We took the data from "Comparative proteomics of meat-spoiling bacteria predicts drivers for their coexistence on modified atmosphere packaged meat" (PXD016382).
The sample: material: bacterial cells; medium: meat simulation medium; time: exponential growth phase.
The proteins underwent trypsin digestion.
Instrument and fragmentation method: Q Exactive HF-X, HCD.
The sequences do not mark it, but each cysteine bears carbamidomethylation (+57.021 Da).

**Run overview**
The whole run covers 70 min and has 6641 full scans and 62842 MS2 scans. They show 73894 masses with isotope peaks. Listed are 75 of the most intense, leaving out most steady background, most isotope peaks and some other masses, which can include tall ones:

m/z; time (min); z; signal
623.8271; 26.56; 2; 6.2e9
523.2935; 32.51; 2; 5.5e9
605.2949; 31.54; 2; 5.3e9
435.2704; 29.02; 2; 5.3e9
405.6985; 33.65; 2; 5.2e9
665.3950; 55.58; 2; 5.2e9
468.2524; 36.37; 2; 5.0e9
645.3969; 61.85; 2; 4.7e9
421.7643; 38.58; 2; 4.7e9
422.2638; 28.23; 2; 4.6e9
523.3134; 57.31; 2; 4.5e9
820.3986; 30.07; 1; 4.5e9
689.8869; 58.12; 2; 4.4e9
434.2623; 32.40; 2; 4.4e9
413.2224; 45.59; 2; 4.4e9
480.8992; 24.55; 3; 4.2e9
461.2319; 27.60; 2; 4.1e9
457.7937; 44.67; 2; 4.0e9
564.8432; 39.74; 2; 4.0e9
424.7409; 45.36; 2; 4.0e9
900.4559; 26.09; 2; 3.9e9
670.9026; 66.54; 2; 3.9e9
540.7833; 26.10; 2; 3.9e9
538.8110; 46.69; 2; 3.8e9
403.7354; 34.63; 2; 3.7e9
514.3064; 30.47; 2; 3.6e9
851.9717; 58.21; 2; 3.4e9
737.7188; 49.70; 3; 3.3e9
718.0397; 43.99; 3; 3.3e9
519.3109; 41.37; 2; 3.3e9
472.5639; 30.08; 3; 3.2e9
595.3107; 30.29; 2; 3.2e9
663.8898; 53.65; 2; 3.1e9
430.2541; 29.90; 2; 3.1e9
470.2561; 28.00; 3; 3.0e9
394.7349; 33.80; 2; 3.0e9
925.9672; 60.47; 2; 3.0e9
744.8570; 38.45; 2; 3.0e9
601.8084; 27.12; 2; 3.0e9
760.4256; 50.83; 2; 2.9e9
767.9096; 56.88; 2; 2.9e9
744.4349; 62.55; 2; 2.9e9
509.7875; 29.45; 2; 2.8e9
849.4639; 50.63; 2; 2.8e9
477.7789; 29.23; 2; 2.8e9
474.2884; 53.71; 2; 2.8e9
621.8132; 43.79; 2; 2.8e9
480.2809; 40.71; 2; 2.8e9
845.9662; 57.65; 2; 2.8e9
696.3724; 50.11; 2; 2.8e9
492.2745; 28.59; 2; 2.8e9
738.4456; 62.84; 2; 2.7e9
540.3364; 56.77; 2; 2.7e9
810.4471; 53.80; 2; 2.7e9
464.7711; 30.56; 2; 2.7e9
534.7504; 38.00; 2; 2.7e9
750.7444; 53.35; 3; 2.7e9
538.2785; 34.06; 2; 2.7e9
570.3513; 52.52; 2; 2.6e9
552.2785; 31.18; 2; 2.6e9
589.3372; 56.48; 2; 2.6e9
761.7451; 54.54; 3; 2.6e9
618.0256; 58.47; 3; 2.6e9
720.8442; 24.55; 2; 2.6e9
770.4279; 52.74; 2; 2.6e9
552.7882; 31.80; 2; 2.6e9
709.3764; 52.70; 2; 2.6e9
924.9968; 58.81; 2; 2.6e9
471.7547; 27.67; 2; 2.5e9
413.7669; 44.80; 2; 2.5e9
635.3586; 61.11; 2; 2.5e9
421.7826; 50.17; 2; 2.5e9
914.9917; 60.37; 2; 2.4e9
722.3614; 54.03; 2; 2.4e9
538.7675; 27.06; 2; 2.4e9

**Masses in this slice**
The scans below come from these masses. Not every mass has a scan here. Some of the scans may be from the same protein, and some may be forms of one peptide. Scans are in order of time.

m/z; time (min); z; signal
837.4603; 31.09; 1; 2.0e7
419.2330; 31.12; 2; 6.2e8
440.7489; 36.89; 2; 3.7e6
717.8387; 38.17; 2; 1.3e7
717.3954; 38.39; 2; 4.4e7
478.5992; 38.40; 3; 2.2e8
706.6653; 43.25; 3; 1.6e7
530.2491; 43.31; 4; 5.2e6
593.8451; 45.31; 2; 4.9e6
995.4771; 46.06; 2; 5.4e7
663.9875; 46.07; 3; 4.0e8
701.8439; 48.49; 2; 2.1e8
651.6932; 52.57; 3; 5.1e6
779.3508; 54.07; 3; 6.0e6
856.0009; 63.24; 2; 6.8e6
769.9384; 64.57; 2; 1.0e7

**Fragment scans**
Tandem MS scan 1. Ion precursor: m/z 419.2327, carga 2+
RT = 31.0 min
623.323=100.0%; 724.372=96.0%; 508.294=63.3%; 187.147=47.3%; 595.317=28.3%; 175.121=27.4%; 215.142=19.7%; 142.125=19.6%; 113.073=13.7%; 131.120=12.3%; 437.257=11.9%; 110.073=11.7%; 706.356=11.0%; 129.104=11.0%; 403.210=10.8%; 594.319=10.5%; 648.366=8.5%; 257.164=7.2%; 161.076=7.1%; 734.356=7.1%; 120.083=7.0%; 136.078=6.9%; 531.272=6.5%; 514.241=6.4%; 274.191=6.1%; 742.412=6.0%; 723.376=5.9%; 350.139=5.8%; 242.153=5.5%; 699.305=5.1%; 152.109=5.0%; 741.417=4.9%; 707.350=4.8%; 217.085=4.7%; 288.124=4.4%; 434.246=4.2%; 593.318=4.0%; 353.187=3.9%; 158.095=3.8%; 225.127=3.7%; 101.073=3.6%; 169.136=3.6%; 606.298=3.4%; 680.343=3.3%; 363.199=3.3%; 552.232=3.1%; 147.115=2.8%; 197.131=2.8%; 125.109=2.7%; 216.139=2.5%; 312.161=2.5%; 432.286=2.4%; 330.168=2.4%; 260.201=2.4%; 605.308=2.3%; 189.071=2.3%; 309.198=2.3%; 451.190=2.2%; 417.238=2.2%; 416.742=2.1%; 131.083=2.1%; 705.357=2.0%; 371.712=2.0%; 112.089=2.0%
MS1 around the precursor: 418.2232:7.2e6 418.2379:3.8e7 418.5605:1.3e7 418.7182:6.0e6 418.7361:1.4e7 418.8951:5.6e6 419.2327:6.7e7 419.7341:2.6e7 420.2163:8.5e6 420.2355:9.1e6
What it could be:
#1 ITDAYVR [secure, 99%]
Source protein: 6-phosphogluconate dehydrogenase, decarboxylating (gndA, A0AAW9K7Q2)
Matched peaks:
175.121 → y1
274.191 → y2
437.257 → y3
508.294 → y4
623.323 → y5
724.372 → y6
215.142 → b2
330.168 → b3
158.095 → y1-NH3
257.164 → y2-NH3
605.308 → y5-H2O
606.298 → y5-NH3
706.356 → y6-H2O
707.350 → y6-NH3
197.131 → b2-H2O
187.147 → a2
217.085 → int TD
288.124 → int TDA
350.139 → int DAY
451.190 → int TDAY
112.089 → immonium R-NH3
136.078 → immonium Y

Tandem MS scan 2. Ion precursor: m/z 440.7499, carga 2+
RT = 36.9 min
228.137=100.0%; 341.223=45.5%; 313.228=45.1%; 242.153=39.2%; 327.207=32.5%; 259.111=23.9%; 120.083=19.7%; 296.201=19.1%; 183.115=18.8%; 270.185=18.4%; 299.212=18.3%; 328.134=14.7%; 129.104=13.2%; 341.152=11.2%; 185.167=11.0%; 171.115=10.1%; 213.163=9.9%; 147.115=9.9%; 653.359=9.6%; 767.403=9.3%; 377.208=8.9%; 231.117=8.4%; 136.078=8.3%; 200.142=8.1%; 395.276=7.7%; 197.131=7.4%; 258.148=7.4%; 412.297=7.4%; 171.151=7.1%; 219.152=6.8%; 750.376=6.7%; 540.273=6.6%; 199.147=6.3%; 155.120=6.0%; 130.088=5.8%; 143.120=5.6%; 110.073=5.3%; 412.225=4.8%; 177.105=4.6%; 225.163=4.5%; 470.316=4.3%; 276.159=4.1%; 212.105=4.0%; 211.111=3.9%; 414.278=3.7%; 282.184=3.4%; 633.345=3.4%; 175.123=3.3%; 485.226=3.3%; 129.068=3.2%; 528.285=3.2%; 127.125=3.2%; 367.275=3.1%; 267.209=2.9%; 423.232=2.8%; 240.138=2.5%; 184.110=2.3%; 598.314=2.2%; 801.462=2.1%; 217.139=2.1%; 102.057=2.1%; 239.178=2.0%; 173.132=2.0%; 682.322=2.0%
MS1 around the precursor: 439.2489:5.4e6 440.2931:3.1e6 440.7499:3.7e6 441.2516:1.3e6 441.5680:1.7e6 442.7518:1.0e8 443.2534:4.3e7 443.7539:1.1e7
What it could be:
#1 LNLYTEK [secure, 99%]
Source protein: Ferredoxin--NADP reductase (RAK27_04560, A0AAW9JTJ6)
Matched peaks:
147.115 → y1
276.159 → y2
377.208 → y3
540.273 → y4
653.359 → y5
767.403 → y6
228.137 → b2
341.223 → b3
129.104 → y1-H2O
130.088 → y1-NH3
258.148 → y2-H2O
750.376 → y6-NH3
211.111 → b2-NH3
200.142 → a2
313.228 → a3
102.057 → immonium E
136.078 → immonium Y

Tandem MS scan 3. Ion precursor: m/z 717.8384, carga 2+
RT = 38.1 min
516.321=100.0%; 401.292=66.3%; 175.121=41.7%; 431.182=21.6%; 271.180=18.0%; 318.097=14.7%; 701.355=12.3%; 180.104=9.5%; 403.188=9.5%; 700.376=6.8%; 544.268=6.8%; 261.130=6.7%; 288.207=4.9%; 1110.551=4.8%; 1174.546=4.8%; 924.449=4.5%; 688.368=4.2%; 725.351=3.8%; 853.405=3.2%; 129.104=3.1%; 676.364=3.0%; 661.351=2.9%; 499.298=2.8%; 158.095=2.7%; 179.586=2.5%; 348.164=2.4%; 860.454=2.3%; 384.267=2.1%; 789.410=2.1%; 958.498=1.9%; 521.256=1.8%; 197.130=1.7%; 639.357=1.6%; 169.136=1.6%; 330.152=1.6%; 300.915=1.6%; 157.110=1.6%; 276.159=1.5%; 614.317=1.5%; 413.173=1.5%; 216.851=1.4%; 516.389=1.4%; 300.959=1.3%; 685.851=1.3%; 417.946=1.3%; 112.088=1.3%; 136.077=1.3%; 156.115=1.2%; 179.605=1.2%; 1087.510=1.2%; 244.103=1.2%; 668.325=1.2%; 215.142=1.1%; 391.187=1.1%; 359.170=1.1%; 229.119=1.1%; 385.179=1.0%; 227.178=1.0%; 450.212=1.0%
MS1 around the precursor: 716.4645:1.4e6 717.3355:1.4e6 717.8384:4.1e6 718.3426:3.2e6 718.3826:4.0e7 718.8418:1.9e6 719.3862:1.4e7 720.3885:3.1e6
What it could be:
#1 IM(ox)SYAQGFAQM(ox)R [uncertain, 50%]
#2 LM(ox)SYAQGFAQM(ox)R [uncertain, 50%]
Leucine and isoleucine cannot be told apart here.
Source protein: 6-phosphogluconate dehydrogenase, decarboxylating (gndA, A0AAW9K7Q2)
Matched peaks (best match):
175.121 → y1
450.212 → y3
521.256 → y4
668.325 → y5
725.351 → y6
853.405 → y7
924.449 → y8
1087.510 → y9
544.268 → y9^2
1174.546 → y10
261.130 → b2
348.164 → b3
157.110 → y1-H2O
158.095 → y1-NH3
661.351 → y6-CH4SO
789.410 → y7-CH4SO
860.454 → y8-CH4SO
1110.551 → y10-CH4SO
197.130 → b2-CH4SO
330.152 → b3-H2O
112.088 → immonium R-NH3
136.077 → immonium Y

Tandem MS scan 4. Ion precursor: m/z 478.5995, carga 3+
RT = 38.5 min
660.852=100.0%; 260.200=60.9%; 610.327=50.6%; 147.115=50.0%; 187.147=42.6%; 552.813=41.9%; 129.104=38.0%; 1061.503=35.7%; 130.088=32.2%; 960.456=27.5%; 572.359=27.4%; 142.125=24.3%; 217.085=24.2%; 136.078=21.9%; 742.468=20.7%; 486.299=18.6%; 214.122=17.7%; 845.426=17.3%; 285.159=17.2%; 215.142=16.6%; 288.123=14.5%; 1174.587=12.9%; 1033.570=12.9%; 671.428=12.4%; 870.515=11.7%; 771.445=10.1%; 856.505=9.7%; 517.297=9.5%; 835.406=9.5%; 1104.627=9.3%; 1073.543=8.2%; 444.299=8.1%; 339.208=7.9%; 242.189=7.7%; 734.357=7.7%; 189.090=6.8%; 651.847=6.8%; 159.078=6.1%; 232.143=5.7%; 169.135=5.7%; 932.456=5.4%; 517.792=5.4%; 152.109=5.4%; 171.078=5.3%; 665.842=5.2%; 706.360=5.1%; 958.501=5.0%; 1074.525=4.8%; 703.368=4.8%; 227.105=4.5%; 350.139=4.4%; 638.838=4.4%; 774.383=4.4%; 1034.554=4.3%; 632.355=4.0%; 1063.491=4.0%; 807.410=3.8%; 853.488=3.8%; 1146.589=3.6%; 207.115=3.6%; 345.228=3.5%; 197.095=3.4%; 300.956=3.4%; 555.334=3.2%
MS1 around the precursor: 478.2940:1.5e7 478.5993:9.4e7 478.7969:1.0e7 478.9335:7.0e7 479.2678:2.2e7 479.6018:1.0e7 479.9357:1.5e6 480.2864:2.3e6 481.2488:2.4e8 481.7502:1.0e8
Relative to scan 1, this peptide measures about 596.33 Da heavier. The peaks in common include scan 1's b2. Shifted by that mass: that scan's y1 to 771.445 (y6 here), y2 to 870.515 (y7 here), y4 to 1104.627 (y9 here).
What it could be:
#1 ITDAYVREPELK [secure, 99%]
Source protein: 6-phosphogluconate dehydrogenase, decarboxylating (gndA, A0AAW9K7Q2)
Matched peaks:
147.115 → y1
260.200 → y2
486.299 → y4
771.445 → y6
870.515 → y7
517.297 → y8^2
1104.627 → y9
552.813 → y9^2
610.327 → y10^2
660.852 → y11^2
215.142 → b2
1174.587 → b10
129.104 → y1-H2O
130.088 → y1-NH3
242.189 → y2-H2O
853.488 → y7-NH3
651.847 → y11-H2O^2
187.147 → a2
1146.589 → a10
189.090 → int TD-CO
217.085 → int TD
227.105 → int EP
288.123 → int TDA
350.139 → int DAY
136.078 → immonium Y
Probable second peptide in the scan: VNAVQVIGR, charge 2, m/z 478.29; its peaks: b2 214.122, y2 232.143, b3 285.159, y3 345.228, y4 444.299, y5 572.359, y6 671.428, y7 742.468

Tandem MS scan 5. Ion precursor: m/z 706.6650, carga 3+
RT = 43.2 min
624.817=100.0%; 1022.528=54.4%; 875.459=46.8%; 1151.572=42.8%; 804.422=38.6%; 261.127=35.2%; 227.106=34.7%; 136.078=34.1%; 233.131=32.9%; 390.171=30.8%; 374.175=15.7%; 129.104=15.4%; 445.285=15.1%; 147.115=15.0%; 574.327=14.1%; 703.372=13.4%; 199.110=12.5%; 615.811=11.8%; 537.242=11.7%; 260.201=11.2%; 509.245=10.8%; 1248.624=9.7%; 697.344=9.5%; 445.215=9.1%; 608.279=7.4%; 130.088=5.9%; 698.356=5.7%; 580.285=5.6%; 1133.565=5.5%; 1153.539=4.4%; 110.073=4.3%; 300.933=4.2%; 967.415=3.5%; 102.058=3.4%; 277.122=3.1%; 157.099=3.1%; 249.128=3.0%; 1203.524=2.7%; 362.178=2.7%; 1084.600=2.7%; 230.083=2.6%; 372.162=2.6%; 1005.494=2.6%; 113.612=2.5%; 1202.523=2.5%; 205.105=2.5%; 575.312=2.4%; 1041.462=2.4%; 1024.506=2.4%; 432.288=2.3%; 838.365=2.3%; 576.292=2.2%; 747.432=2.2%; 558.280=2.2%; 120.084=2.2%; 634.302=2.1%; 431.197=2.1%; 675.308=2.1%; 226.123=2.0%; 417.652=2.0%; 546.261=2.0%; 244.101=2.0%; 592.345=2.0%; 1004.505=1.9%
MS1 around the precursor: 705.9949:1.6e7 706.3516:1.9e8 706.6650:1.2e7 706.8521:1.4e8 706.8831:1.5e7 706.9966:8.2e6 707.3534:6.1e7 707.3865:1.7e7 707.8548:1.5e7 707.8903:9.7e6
What it could be:
#1 TDKEGVFHYDWYGQENK at M+2 [outside chance, 30%]
Source protein: 6-phosphogluconate dehydrogenase, decarboxylating (gndA, A0AAW9K7Q2), if the peptide is right
Matched peaks:
147.115 → y1
1202.523 → y9
130.088 → y1-NH3
110.073 → immonium H
136.078 → immonium Y
1203.524 → y9 13C

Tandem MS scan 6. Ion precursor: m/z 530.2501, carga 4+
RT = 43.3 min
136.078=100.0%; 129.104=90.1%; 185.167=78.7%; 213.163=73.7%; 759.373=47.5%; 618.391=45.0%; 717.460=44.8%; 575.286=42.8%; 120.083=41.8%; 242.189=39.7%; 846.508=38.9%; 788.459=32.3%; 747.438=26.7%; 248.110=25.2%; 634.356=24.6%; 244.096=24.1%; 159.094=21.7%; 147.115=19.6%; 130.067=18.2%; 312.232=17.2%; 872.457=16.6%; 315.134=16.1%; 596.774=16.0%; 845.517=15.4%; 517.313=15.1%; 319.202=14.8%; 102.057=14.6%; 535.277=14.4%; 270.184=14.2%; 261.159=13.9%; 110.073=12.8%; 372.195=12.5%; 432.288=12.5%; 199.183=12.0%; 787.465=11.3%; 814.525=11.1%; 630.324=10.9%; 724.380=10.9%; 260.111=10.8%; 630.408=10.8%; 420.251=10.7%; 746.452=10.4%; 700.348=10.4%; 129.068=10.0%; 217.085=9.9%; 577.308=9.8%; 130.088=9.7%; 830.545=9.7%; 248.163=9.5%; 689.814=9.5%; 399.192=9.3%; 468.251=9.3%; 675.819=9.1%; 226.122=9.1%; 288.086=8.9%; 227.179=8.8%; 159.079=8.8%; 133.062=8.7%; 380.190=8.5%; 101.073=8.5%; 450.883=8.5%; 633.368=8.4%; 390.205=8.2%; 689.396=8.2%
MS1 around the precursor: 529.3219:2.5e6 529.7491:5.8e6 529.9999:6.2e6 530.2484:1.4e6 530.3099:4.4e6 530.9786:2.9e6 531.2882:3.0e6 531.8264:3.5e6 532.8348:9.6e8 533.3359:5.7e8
What it could be:
#1 TDKEGVFHYDWYGQENK at M+2 [probable, 90%]
Source protein: 6-phosphogluconate dehydrogenase, decarboxylating (gndA, A0AAW9K7Q2)
Matched peaks:
147.115 → y1
261.159 → y2
390.205 → y3
575.286 → y5
217.085 → b2
630.324 → b6
596.774 → b10^2
689.814 → b11^2
129.104 → y1-H2O
130.088 → y1-NH3
372.195 → y3-H2O
759.373 → b7-H2O
380.190 → b7-H2O^2
315.134 → int GQE
101.073 → immonium Q
102.057 → immonium E
110.073 → immonium H
120.083 → immonium F
136.078 → immonium Y
159.094 → immonium W

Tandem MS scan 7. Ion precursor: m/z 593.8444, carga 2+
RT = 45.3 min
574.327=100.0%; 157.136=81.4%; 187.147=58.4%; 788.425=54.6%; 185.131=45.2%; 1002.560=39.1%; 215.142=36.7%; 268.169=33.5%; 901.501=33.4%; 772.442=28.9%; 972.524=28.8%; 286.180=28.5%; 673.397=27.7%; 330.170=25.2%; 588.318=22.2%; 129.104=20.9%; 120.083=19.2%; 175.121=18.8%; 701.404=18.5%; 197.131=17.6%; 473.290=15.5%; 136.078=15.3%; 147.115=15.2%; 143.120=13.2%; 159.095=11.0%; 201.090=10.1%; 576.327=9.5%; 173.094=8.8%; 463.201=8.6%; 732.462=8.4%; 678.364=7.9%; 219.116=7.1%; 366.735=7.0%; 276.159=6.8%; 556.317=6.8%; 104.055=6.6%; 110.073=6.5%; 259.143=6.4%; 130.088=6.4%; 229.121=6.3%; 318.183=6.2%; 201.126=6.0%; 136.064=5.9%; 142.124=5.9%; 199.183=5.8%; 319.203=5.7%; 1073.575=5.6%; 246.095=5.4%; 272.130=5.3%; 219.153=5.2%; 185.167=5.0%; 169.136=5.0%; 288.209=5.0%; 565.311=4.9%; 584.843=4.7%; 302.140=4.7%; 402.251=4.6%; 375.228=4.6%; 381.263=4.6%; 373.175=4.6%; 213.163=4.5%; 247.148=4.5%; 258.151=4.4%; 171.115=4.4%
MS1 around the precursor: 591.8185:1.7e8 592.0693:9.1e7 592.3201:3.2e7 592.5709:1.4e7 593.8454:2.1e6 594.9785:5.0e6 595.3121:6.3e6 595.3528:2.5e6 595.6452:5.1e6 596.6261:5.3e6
What it could be:
#1 AITLDVPGTTAK [secure, 99%]
Source protein: WxL domain-containing protein (RAK27_13220, A0AAW9JVK1)
Matched peaks:
147.115 → y1
319.203 → y3
574.327 → y6
673.397 → y7
788.425 → y8
1002.560 → y10
185.131 → b2
286.180 → b3
129.104 → y1-H2O
130.088 → y1-NH3
201.126 → y2-NH3
556.317 → y6-H2O
268.169 → b3-H2O
157.136 → a2
584.843 → prec-H2O^2
169.136 → int VP-CO
173.094 → int TA
197.131 → int VP
229.121 → int LD
330.170 → int TLD
Probable second peptide in the scan: LTAEAIDAGGIR, charge 2, m/z 593.83; its peaks: y1 175.121, b2 215.142, y2 288.209, y4 402.251, y5 473.290, y6 588.318, y7 701.404, y8 772.442, y10 972.524, y11 1073.575

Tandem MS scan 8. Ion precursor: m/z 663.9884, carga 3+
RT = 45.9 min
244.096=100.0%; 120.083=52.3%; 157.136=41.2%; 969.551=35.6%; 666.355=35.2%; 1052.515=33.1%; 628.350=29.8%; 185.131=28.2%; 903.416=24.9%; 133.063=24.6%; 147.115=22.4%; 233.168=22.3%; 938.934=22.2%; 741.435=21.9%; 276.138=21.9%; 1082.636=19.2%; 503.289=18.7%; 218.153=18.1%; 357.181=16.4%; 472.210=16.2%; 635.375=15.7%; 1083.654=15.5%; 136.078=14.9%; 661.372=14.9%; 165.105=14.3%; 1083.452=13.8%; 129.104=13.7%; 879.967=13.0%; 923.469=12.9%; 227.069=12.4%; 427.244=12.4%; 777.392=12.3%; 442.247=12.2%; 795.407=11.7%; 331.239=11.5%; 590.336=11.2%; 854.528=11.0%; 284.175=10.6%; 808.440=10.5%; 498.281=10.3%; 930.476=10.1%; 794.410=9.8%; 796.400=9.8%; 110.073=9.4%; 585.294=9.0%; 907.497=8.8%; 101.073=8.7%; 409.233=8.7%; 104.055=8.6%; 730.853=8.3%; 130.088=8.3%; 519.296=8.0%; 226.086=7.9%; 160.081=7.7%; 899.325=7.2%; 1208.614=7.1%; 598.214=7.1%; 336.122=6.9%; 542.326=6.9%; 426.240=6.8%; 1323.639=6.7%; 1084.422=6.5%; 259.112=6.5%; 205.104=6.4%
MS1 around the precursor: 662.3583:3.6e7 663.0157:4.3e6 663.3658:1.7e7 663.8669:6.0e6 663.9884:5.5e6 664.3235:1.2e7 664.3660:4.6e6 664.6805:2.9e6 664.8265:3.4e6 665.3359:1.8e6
What it could be:
#1 IASEEHDWDLQYGDIAK [secure, 99%]
Source protein: 6-phosphogluconate dehydrogenase, decarboxylating (gndA, A0AAW9K7Q2)
Matched peaks:
147.115 → y1
218.153 → y2
331.239 → y3
503.289 → y5
666.355 → y6
794.410 → y7
907.497 → y8
1208.614 → y10
1323.639 → y11
730.853 → y12^2
903.416 → y15^2
938.934 → y16^2
185.131 → b2
1083.452 → b9
129.104 → y1-H2O
130.088 → y1-NH3
777.392 → y7-NH3
157.136 → a2
336.122 → int YGD
101.073 → immonium Q
110.073 → immonium H
136.078 → immonium Y
Probable second peptide in the scan: DQIDLLSVSAHK, charge 2, m/z 663.37; its peaks: b2 244.096, y2 284.175, b3 357.181, y4 442.247, b4 472.210, b5 585.294, y6 628.350, y7 741.435, y9 969.551, y10 1082.636

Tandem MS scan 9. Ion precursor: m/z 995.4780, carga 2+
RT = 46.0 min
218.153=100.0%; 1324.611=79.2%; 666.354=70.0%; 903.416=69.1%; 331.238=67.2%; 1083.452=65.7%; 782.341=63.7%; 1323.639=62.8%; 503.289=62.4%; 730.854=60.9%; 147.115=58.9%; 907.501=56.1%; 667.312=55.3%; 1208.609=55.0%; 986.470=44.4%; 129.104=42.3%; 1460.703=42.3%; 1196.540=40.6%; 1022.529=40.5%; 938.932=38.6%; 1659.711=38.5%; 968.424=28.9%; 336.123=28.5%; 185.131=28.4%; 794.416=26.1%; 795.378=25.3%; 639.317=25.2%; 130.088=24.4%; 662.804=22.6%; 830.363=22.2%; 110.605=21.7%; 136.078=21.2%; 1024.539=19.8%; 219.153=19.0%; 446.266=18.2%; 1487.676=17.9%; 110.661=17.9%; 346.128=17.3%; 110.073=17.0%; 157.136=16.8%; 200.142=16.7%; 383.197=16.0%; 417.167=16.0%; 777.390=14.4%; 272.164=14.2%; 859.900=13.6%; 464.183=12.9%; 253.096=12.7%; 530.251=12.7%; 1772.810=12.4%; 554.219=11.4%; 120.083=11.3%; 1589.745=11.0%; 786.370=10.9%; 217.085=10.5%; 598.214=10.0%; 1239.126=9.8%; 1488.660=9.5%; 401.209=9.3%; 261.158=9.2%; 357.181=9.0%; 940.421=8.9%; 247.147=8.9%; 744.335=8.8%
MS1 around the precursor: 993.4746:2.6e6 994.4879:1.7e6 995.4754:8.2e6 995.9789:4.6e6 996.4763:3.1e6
Same neutral mass as scan 8, in a different charge state and at about the same time. Recurring here: scan 8's y6, y7, y8, y10, y11, y12^2, y15^2 and y16^2.
What it could be:
#1 IASEEHDWDLQYGDIAK [secure, 99%]
Source protein: 6-phosphogluconate dehydrogenase, decarboxylating (gndA, A0AAW9K7Q2)
Matched peaks:
147.115 → y1
218.153 → y2
331.238 → y3
446.266 → y4
503.289 → y5
666.354 → y6
794.416 → y7
907.501 → y8
1022.529 → y9
1208.609 → y10
1323.639 → y11
1460.703 → y12
730.854 → y12^2
1589.745 → y13
795.378 → y13^2
859.900 → y14^2
903.416 → y15^2
938.932 → y16^2
185.131 → b2
272.164 → b3
401.209 → b4
530.251 → b5
667.312 → b6
782.341 → b7
968.424 → b8
1083.452 → b9
1196.540 → b10
662.804 → b11^2
1487.676 → b12
744.335 → b12^2
1659.711 → b14
830.363 → b14^2
1772.810 → b15
129.104 → y1-H2O
130.088 → y1-NH3
200.142 → y2-H2O
777.390 → y7-NH3
786.370 → y13-H2O^2
383.197 → b4-H2O
157.136 → a2
639.317 → a6
986.470 → prec-H2O^2
217.085 → int SE
253.096 → int HD
336.123 → int YGD
346.128 → int SEE
357.181 → int DLQ
417.167 → int ASEE
464.183 → int QYGD
110.073 → immonium H
136.078 → immonium Y

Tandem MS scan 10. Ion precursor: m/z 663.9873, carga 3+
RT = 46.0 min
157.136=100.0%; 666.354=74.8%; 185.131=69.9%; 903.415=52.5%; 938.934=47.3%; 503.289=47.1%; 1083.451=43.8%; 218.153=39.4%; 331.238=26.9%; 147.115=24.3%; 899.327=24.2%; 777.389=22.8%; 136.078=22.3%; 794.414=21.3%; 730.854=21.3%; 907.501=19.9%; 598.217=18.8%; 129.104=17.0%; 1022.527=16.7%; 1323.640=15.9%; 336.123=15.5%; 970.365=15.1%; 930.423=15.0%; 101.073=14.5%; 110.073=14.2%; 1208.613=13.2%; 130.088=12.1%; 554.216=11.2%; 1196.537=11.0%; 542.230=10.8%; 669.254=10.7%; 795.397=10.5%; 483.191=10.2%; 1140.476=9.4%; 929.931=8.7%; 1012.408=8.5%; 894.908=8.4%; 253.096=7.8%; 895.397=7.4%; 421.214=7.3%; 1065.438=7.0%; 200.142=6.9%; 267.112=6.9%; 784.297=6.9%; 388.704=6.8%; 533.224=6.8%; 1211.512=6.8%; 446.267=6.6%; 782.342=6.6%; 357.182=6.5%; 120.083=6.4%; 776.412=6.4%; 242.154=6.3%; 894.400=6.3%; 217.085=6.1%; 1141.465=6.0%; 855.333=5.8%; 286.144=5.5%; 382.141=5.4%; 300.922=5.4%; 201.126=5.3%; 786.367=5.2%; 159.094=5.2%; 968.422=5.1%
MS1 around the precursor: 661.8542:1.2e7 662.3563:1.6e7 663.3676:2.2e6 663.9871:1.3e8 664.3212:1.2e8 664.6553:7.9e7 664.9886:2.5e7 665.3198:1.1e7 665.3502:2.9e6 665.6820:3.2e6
Same neutral mass as scan 9, at another charge and at about the same time. The peaks in common include scan 9's y7, y8, y9, y10, y11, y12^2, y15^2 and y16^2.
What it could be:
#1 IASEEHDWDLQYGDIAK [secure, 99%]
Source protein: 6-phosphogluconate dehydrogenase, decarboxylating (gndA, A0AAW9K7Q2)
Matched peaks:
147.115 → y1
218.153 → y2
331.238 → y3
446.267 → y4
503.289 → y5
666.354 → y6
794.414 → y7
907.501 → y8
1022.527 → y9
1208.613 → y10
1323.640 → y11
730.854 → y12^2
903.415 → y15^2
938.934 → y16^2
185.131 → b2
782.342 → b7
968.422 → b8
1083.451 → b9
542.230 → b9^2
1196.537 → b10
129.104 → y1-H2O
130.088 → y1-NH3
200.142 → y2-H2O
201.126 → y2-NH3
777.389 → y7-NH3
388.704 → y7-H2O^2
786.367 → y13-H2O^2
894.908 → y15-NH3^2
929.931 → y16-H2O^2
930.423 → y16-NH3^2
1065.438 → b9-H2O
533.224 → b9-H2O^2
157.136 → a2
217.085 → int SE
242.154 → int LQ
253.096 → int HD
267.112 → int EH
286.144 → int GDI
336.123 → int YGD
357.182 → int DLQ
382.141 → int EHD
483.191 → int SEEH
101.073 → immonium Q
110.073 → immonium H
136.078 → immonium Y
159.094 → immonium W

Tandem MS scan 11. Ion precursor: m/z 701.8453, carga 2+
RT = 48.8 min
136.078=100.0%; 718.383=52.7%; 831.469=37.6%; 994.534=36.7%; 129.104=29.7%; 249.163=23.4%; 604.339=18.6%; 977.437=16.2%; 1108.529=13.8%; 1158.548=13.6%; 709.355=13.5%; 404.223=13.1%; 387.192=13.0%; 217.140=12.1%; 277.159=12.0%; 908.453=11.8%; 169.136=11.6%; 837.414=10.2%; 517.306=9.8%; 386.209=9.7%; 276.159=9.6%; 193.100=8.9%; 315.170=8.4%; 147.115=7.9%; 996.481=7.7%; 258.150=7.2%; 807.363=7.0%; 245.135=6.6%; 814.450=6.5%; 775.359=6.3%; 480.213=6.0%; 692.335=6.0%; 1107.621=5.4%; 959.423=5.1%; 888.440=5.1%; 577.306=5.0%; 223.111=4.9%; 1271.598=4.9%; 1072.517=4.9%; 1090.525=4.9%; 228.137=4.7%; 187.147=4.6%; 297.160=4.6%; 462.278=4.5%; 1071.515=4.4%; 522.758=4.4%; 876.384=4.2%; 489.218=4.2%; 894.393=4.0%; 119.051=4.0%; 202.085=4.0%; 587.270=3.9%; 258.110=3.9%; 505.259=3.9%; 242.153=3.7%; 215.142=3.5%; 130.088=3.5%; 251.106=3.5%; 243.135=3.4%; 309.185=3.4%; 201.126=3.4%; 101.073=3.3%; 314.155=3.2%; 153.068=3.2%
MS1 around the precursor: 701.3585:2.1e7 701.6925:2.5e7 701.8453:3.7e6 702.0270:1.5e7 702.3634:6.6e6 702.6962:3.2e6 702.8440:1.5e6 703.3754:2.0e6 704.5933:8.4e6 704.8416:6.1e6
What it could be:
#1 IMSYAQGFAQMR [uncertain, 50%]
#2 LMSYAQGFAQMR [uncertain, 50%]
Leucine and isoleucine cannot be told apart here.
Source protein: 6-phosphogluconate dehydrogenase, decarboxylating (gndA, A0AAW9K7Q2)
Matched peaks (best match):
505.259 → y4
709.355 → y6
837.414 → y7
908.453 → y8
1071.515 → y9
1158.548 → y10
245.135 → b2
314.155 → b3-H2O
217.140 → a2
101.073 → immonium Q
136.078 → immonium Y
1072.517 → y9 13C
Probable second peptide in the scan: GYKLDDDSTLYLNSLQEK, charge 3, m/z 701.36; its peaks: y1 147.115, y2 276.159, b4 462.278, y4 517.306, b5 577.306, y5 604.339, b6 692.335, y6 718.383, b7 807.363, y7 831.469, b8 894.393, y8 994.534, y9 1107.621, b10 1108.529, b11 1271.598

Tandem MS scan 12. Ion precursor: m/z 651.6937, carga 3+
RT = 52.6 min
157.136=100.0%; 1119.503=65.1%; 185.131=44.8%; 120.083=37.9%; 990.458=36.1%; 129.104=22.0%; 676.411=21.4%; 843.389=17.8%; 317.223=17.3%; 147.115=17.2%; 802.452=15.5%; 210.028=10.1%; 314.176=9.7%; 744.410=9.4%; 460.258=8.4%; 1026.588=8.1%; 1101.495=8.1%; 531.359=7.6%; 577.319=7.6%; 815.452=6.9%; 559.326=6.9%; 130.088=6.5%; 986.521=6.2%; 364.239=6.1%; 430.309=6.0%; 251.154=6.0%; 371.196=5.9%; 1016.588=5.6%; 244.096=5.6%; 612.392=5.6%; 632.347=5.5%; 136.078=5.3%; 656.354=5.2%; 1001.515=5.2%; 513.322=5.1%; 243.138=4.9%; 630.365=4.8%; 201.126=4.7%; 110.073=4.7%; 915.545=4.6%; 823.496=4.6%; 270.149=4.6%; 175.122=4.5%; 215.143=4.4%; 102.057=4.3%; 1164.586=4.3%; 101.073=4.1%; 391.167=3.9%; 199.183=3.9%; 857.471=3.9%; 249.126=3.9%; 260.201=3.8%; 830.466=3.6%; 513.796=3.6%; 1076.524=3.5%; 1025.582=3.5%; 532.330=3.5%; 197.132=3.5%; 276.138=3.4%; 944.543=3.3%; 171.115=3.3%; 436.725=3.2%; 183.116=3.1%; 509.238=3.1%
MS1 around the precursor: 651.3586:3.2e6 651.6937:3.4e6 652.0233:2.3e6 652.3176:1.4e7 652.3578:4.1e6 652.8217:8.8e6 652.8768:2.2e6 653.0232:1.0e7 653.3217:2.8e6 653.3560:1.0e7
What it could be:
#1 LHLIAGAFQDAANAVNQAK at M+1 [secure, 99%]
Source protein: Ferredoxin--NADP reductase (RAK27_04560, A0AAW9JTJ6)
Matched peaks:
147.115 → y1
460.258 → y4
559.326 → y5
630.365 → y6
744.410 → y7
815.452 → y8
1001.515 → y10
251.154 → b2
364.239 → b3
823.496 → b8
129.104 → y1-H2O
130.088 → y1-NH3
201.126 → y2-NH3
276.138 → int GAF
391.167 → int FQD
101.073 → immonium Q
110.073 → immonium H
120.083 → immonium F

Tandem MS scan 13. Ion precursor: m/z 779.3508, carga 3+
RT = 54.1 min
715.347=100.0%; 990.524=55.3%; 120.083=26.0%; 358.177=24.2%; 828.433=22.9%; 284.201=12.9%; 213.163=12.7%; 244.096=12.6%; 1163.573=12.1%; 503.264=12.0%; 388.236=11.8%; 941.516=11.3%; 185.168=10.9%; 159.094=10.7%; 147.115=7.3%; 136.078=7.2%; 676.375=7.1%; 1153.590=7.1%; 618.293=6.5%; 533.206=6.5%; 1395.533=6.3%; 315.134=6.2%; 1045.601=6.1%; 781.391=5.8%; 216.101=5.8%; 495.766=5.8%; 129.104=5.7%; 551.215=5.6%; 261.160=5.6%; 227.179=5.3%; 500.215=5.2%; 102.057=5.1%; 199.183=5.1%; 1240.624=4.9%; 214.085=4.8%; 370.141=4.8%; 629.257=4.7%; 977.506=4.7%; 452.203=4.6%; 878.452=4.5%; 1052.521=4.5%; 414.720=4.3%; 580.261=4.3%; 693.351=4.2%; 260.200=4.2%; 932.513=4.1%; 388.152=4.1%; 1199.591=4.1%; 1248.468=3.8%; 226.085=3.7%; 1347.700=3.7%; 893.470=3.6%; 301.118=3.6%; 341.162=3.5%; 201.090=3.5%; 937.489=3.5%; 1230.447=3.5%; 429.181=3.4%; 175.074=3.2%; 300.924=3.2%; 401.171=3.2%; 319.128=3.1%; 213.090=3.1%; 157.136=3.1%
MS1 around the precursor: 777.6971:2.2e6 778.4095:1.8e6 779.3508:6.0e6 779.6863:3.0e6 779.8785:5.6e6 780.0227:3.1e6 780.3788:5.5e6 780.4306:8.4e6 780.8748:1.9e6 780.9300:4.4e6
What it could be: not identified

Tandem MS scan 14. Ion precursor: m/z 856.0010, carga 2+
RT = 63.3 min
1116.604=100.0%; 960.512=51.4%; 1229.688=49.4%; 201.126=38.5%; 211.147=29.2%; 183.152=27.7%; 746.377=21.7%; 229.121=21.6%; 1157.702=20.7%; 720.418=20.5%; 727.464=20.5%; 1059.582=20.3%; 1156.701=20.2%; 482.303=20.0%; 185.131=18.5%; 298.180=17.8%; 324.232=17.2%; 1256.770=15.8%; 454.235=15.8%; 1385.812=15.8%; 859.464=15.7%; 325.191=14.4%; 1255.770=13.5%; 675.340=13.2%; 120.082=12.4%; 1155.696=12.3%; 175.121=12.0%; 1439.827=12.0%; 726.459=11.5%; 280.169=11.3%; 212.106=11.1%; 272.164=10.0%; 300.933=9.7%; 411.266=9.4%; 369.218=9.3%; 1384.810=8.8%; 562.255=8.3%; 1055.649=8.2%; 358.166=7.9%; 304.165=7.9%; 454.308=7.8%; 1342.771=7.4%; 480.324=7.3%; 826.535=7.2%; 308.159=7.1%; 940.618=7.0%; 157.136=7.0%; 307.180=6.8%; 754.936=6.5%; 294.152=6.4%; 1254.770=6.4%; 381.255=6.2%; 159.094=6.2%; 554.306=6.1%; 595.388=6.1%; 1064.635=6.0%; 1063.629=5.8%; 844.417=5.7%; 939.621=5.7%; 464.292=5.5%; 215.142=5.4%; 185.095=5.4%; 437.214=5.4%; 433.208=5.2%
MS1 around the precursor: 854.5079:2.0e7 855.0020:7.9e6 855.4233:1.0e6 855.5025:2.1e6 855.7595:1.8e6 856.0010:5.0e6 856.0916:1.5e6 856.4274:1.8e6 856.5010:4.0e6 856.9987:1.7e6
What it could be: unknown

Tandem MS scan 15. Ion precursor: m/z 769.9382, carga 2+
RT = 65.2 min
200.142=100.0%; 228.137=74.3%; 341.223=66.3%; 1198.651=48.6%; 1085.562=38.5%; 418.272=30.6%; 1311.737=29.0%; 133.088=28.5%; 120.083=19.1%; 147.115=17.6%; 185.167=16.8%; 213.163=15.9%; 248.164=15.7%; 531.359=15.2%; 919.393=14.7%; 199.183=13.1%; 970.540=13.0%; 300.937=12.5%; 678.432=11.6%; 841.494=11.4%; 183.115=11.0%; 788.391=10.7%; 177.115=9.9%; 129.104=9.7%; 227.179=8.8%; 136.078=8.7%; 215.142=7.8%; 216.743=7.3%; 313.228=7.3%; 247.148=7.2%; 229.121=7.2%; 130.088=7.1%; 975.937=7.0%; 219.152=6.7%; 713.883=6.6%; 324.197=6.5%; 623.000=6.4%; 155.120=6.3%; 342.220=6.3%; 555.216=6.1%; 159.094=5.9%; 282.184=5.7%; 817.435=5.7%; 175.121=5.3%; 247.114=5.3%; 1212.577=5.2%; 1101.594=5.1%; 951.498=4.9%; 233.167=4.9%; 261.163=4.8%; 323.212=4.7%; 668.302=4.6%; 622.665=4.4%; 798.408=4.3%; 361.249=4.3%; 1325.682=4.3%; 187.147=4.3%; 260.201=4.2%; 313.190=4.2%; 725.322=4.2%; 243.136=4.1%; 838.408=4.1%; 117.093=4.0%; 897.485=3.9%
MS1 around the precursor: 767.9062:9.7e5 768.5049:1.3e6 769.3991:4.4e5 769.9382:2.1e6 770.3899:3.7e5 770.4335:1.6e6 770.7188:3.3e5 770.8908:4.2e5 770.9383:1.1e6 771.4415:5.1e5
What it could be:
#1 NLLLDEYFIGITK [secure, 99%]
Source protein: 6-phosphogluconate dehydrogenase, decarboxylating (gndA, A0AAW9K7Q2)
Matched peaks:
147.115 → y1
248.164 → y2
361.249 → y3
418.272 → y4
531.359 → y5
678.432 → y6
841.494 → y7
970.540 → y8
1085.562 → y9
1198.651 → y10
1311.737 → y11
228.137 → b2
341.223 → b3
129.104 → y1-H2O
130.088 → y1-NH3
323.212 → b3-H2O
324.197 → b3-NH3
200.142 → a2
313.228 → a3
187.147 → int IT-CO
199.183 → int LL-CO
215.142 → int IT
227.179 → int LL
229.121 → int LD
233.167 → int FI-CO
261.163 → int FI
555.216 → int DEYF
120.083 → immonium F
136.078 → immonium Y

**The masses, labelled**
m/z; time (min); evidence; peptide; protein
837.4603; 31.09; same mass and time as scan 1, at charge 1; ITDAYVR; gndA
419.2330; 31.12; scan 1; ITDAYVR; gndA
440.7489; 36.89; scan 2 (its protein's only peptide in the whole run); LNLYTEK; Ferredoxin--NADP reductase (A0AAW9JTJ6) (rests on one peptide)
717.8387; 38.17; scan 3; IM(ox)SYAQGFAQM(ox)R (I or L uncertain); gndA
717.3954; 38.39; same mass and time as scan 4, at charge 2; ITDAYVREPELK; gndA
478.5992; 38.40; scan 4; ITDAYVREPELK; gndA
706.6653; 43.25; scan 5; TDKEGVFHYDWYGQENK at M+2 (only a guess); gndA, if the peptide is right
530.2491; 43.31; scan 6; TDKEGVFHYDWYGQENK at M+2; gndA
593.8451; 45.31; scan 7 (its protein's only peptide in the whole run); AITLDVPGTTAK; WxL domain-containing protein (A0AAW9JVK1) (rests on one peptide)
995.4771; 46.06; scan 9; IASEEHDWDLQYGDIAK; gndA
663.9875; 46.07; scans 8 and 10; IASEEHDWDLQYGDIAK; gndA
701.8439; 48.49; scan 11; IMSYAQGFAQMR (I or L uncertain); gndA
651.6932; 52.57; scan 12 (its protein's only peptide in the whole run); LHLIAGAFQDAANAVNQAK at M+1; Ferredoxin--NADP reductase (A0AAW9JTJ6) (rests on one peptide)
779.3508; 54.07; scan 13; unassigned; -
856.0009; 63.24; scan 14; unassigned; -
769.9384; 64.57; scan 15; NLLLDEYFIGITK; gndA

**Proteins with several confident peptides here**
- Scans 1, 3, 4, 6, 8, 9, 10, 11 and 15: 6 peptides of 6-phosphogluconate dehydrogenase, decarboxylating (gndA, A0AAW9K7Q2). These scans cover residues 333-361, 377-401 and 459-475 of its 475 residues. Scan 5 may belong here too.
- Scans 2 and 12: 2 peptides of Ferredoxin--NADP reductase (RAK27_04560, A0AAW9JTJ6). These scans cover residues 45-51 and 298-316 of its 351 residues.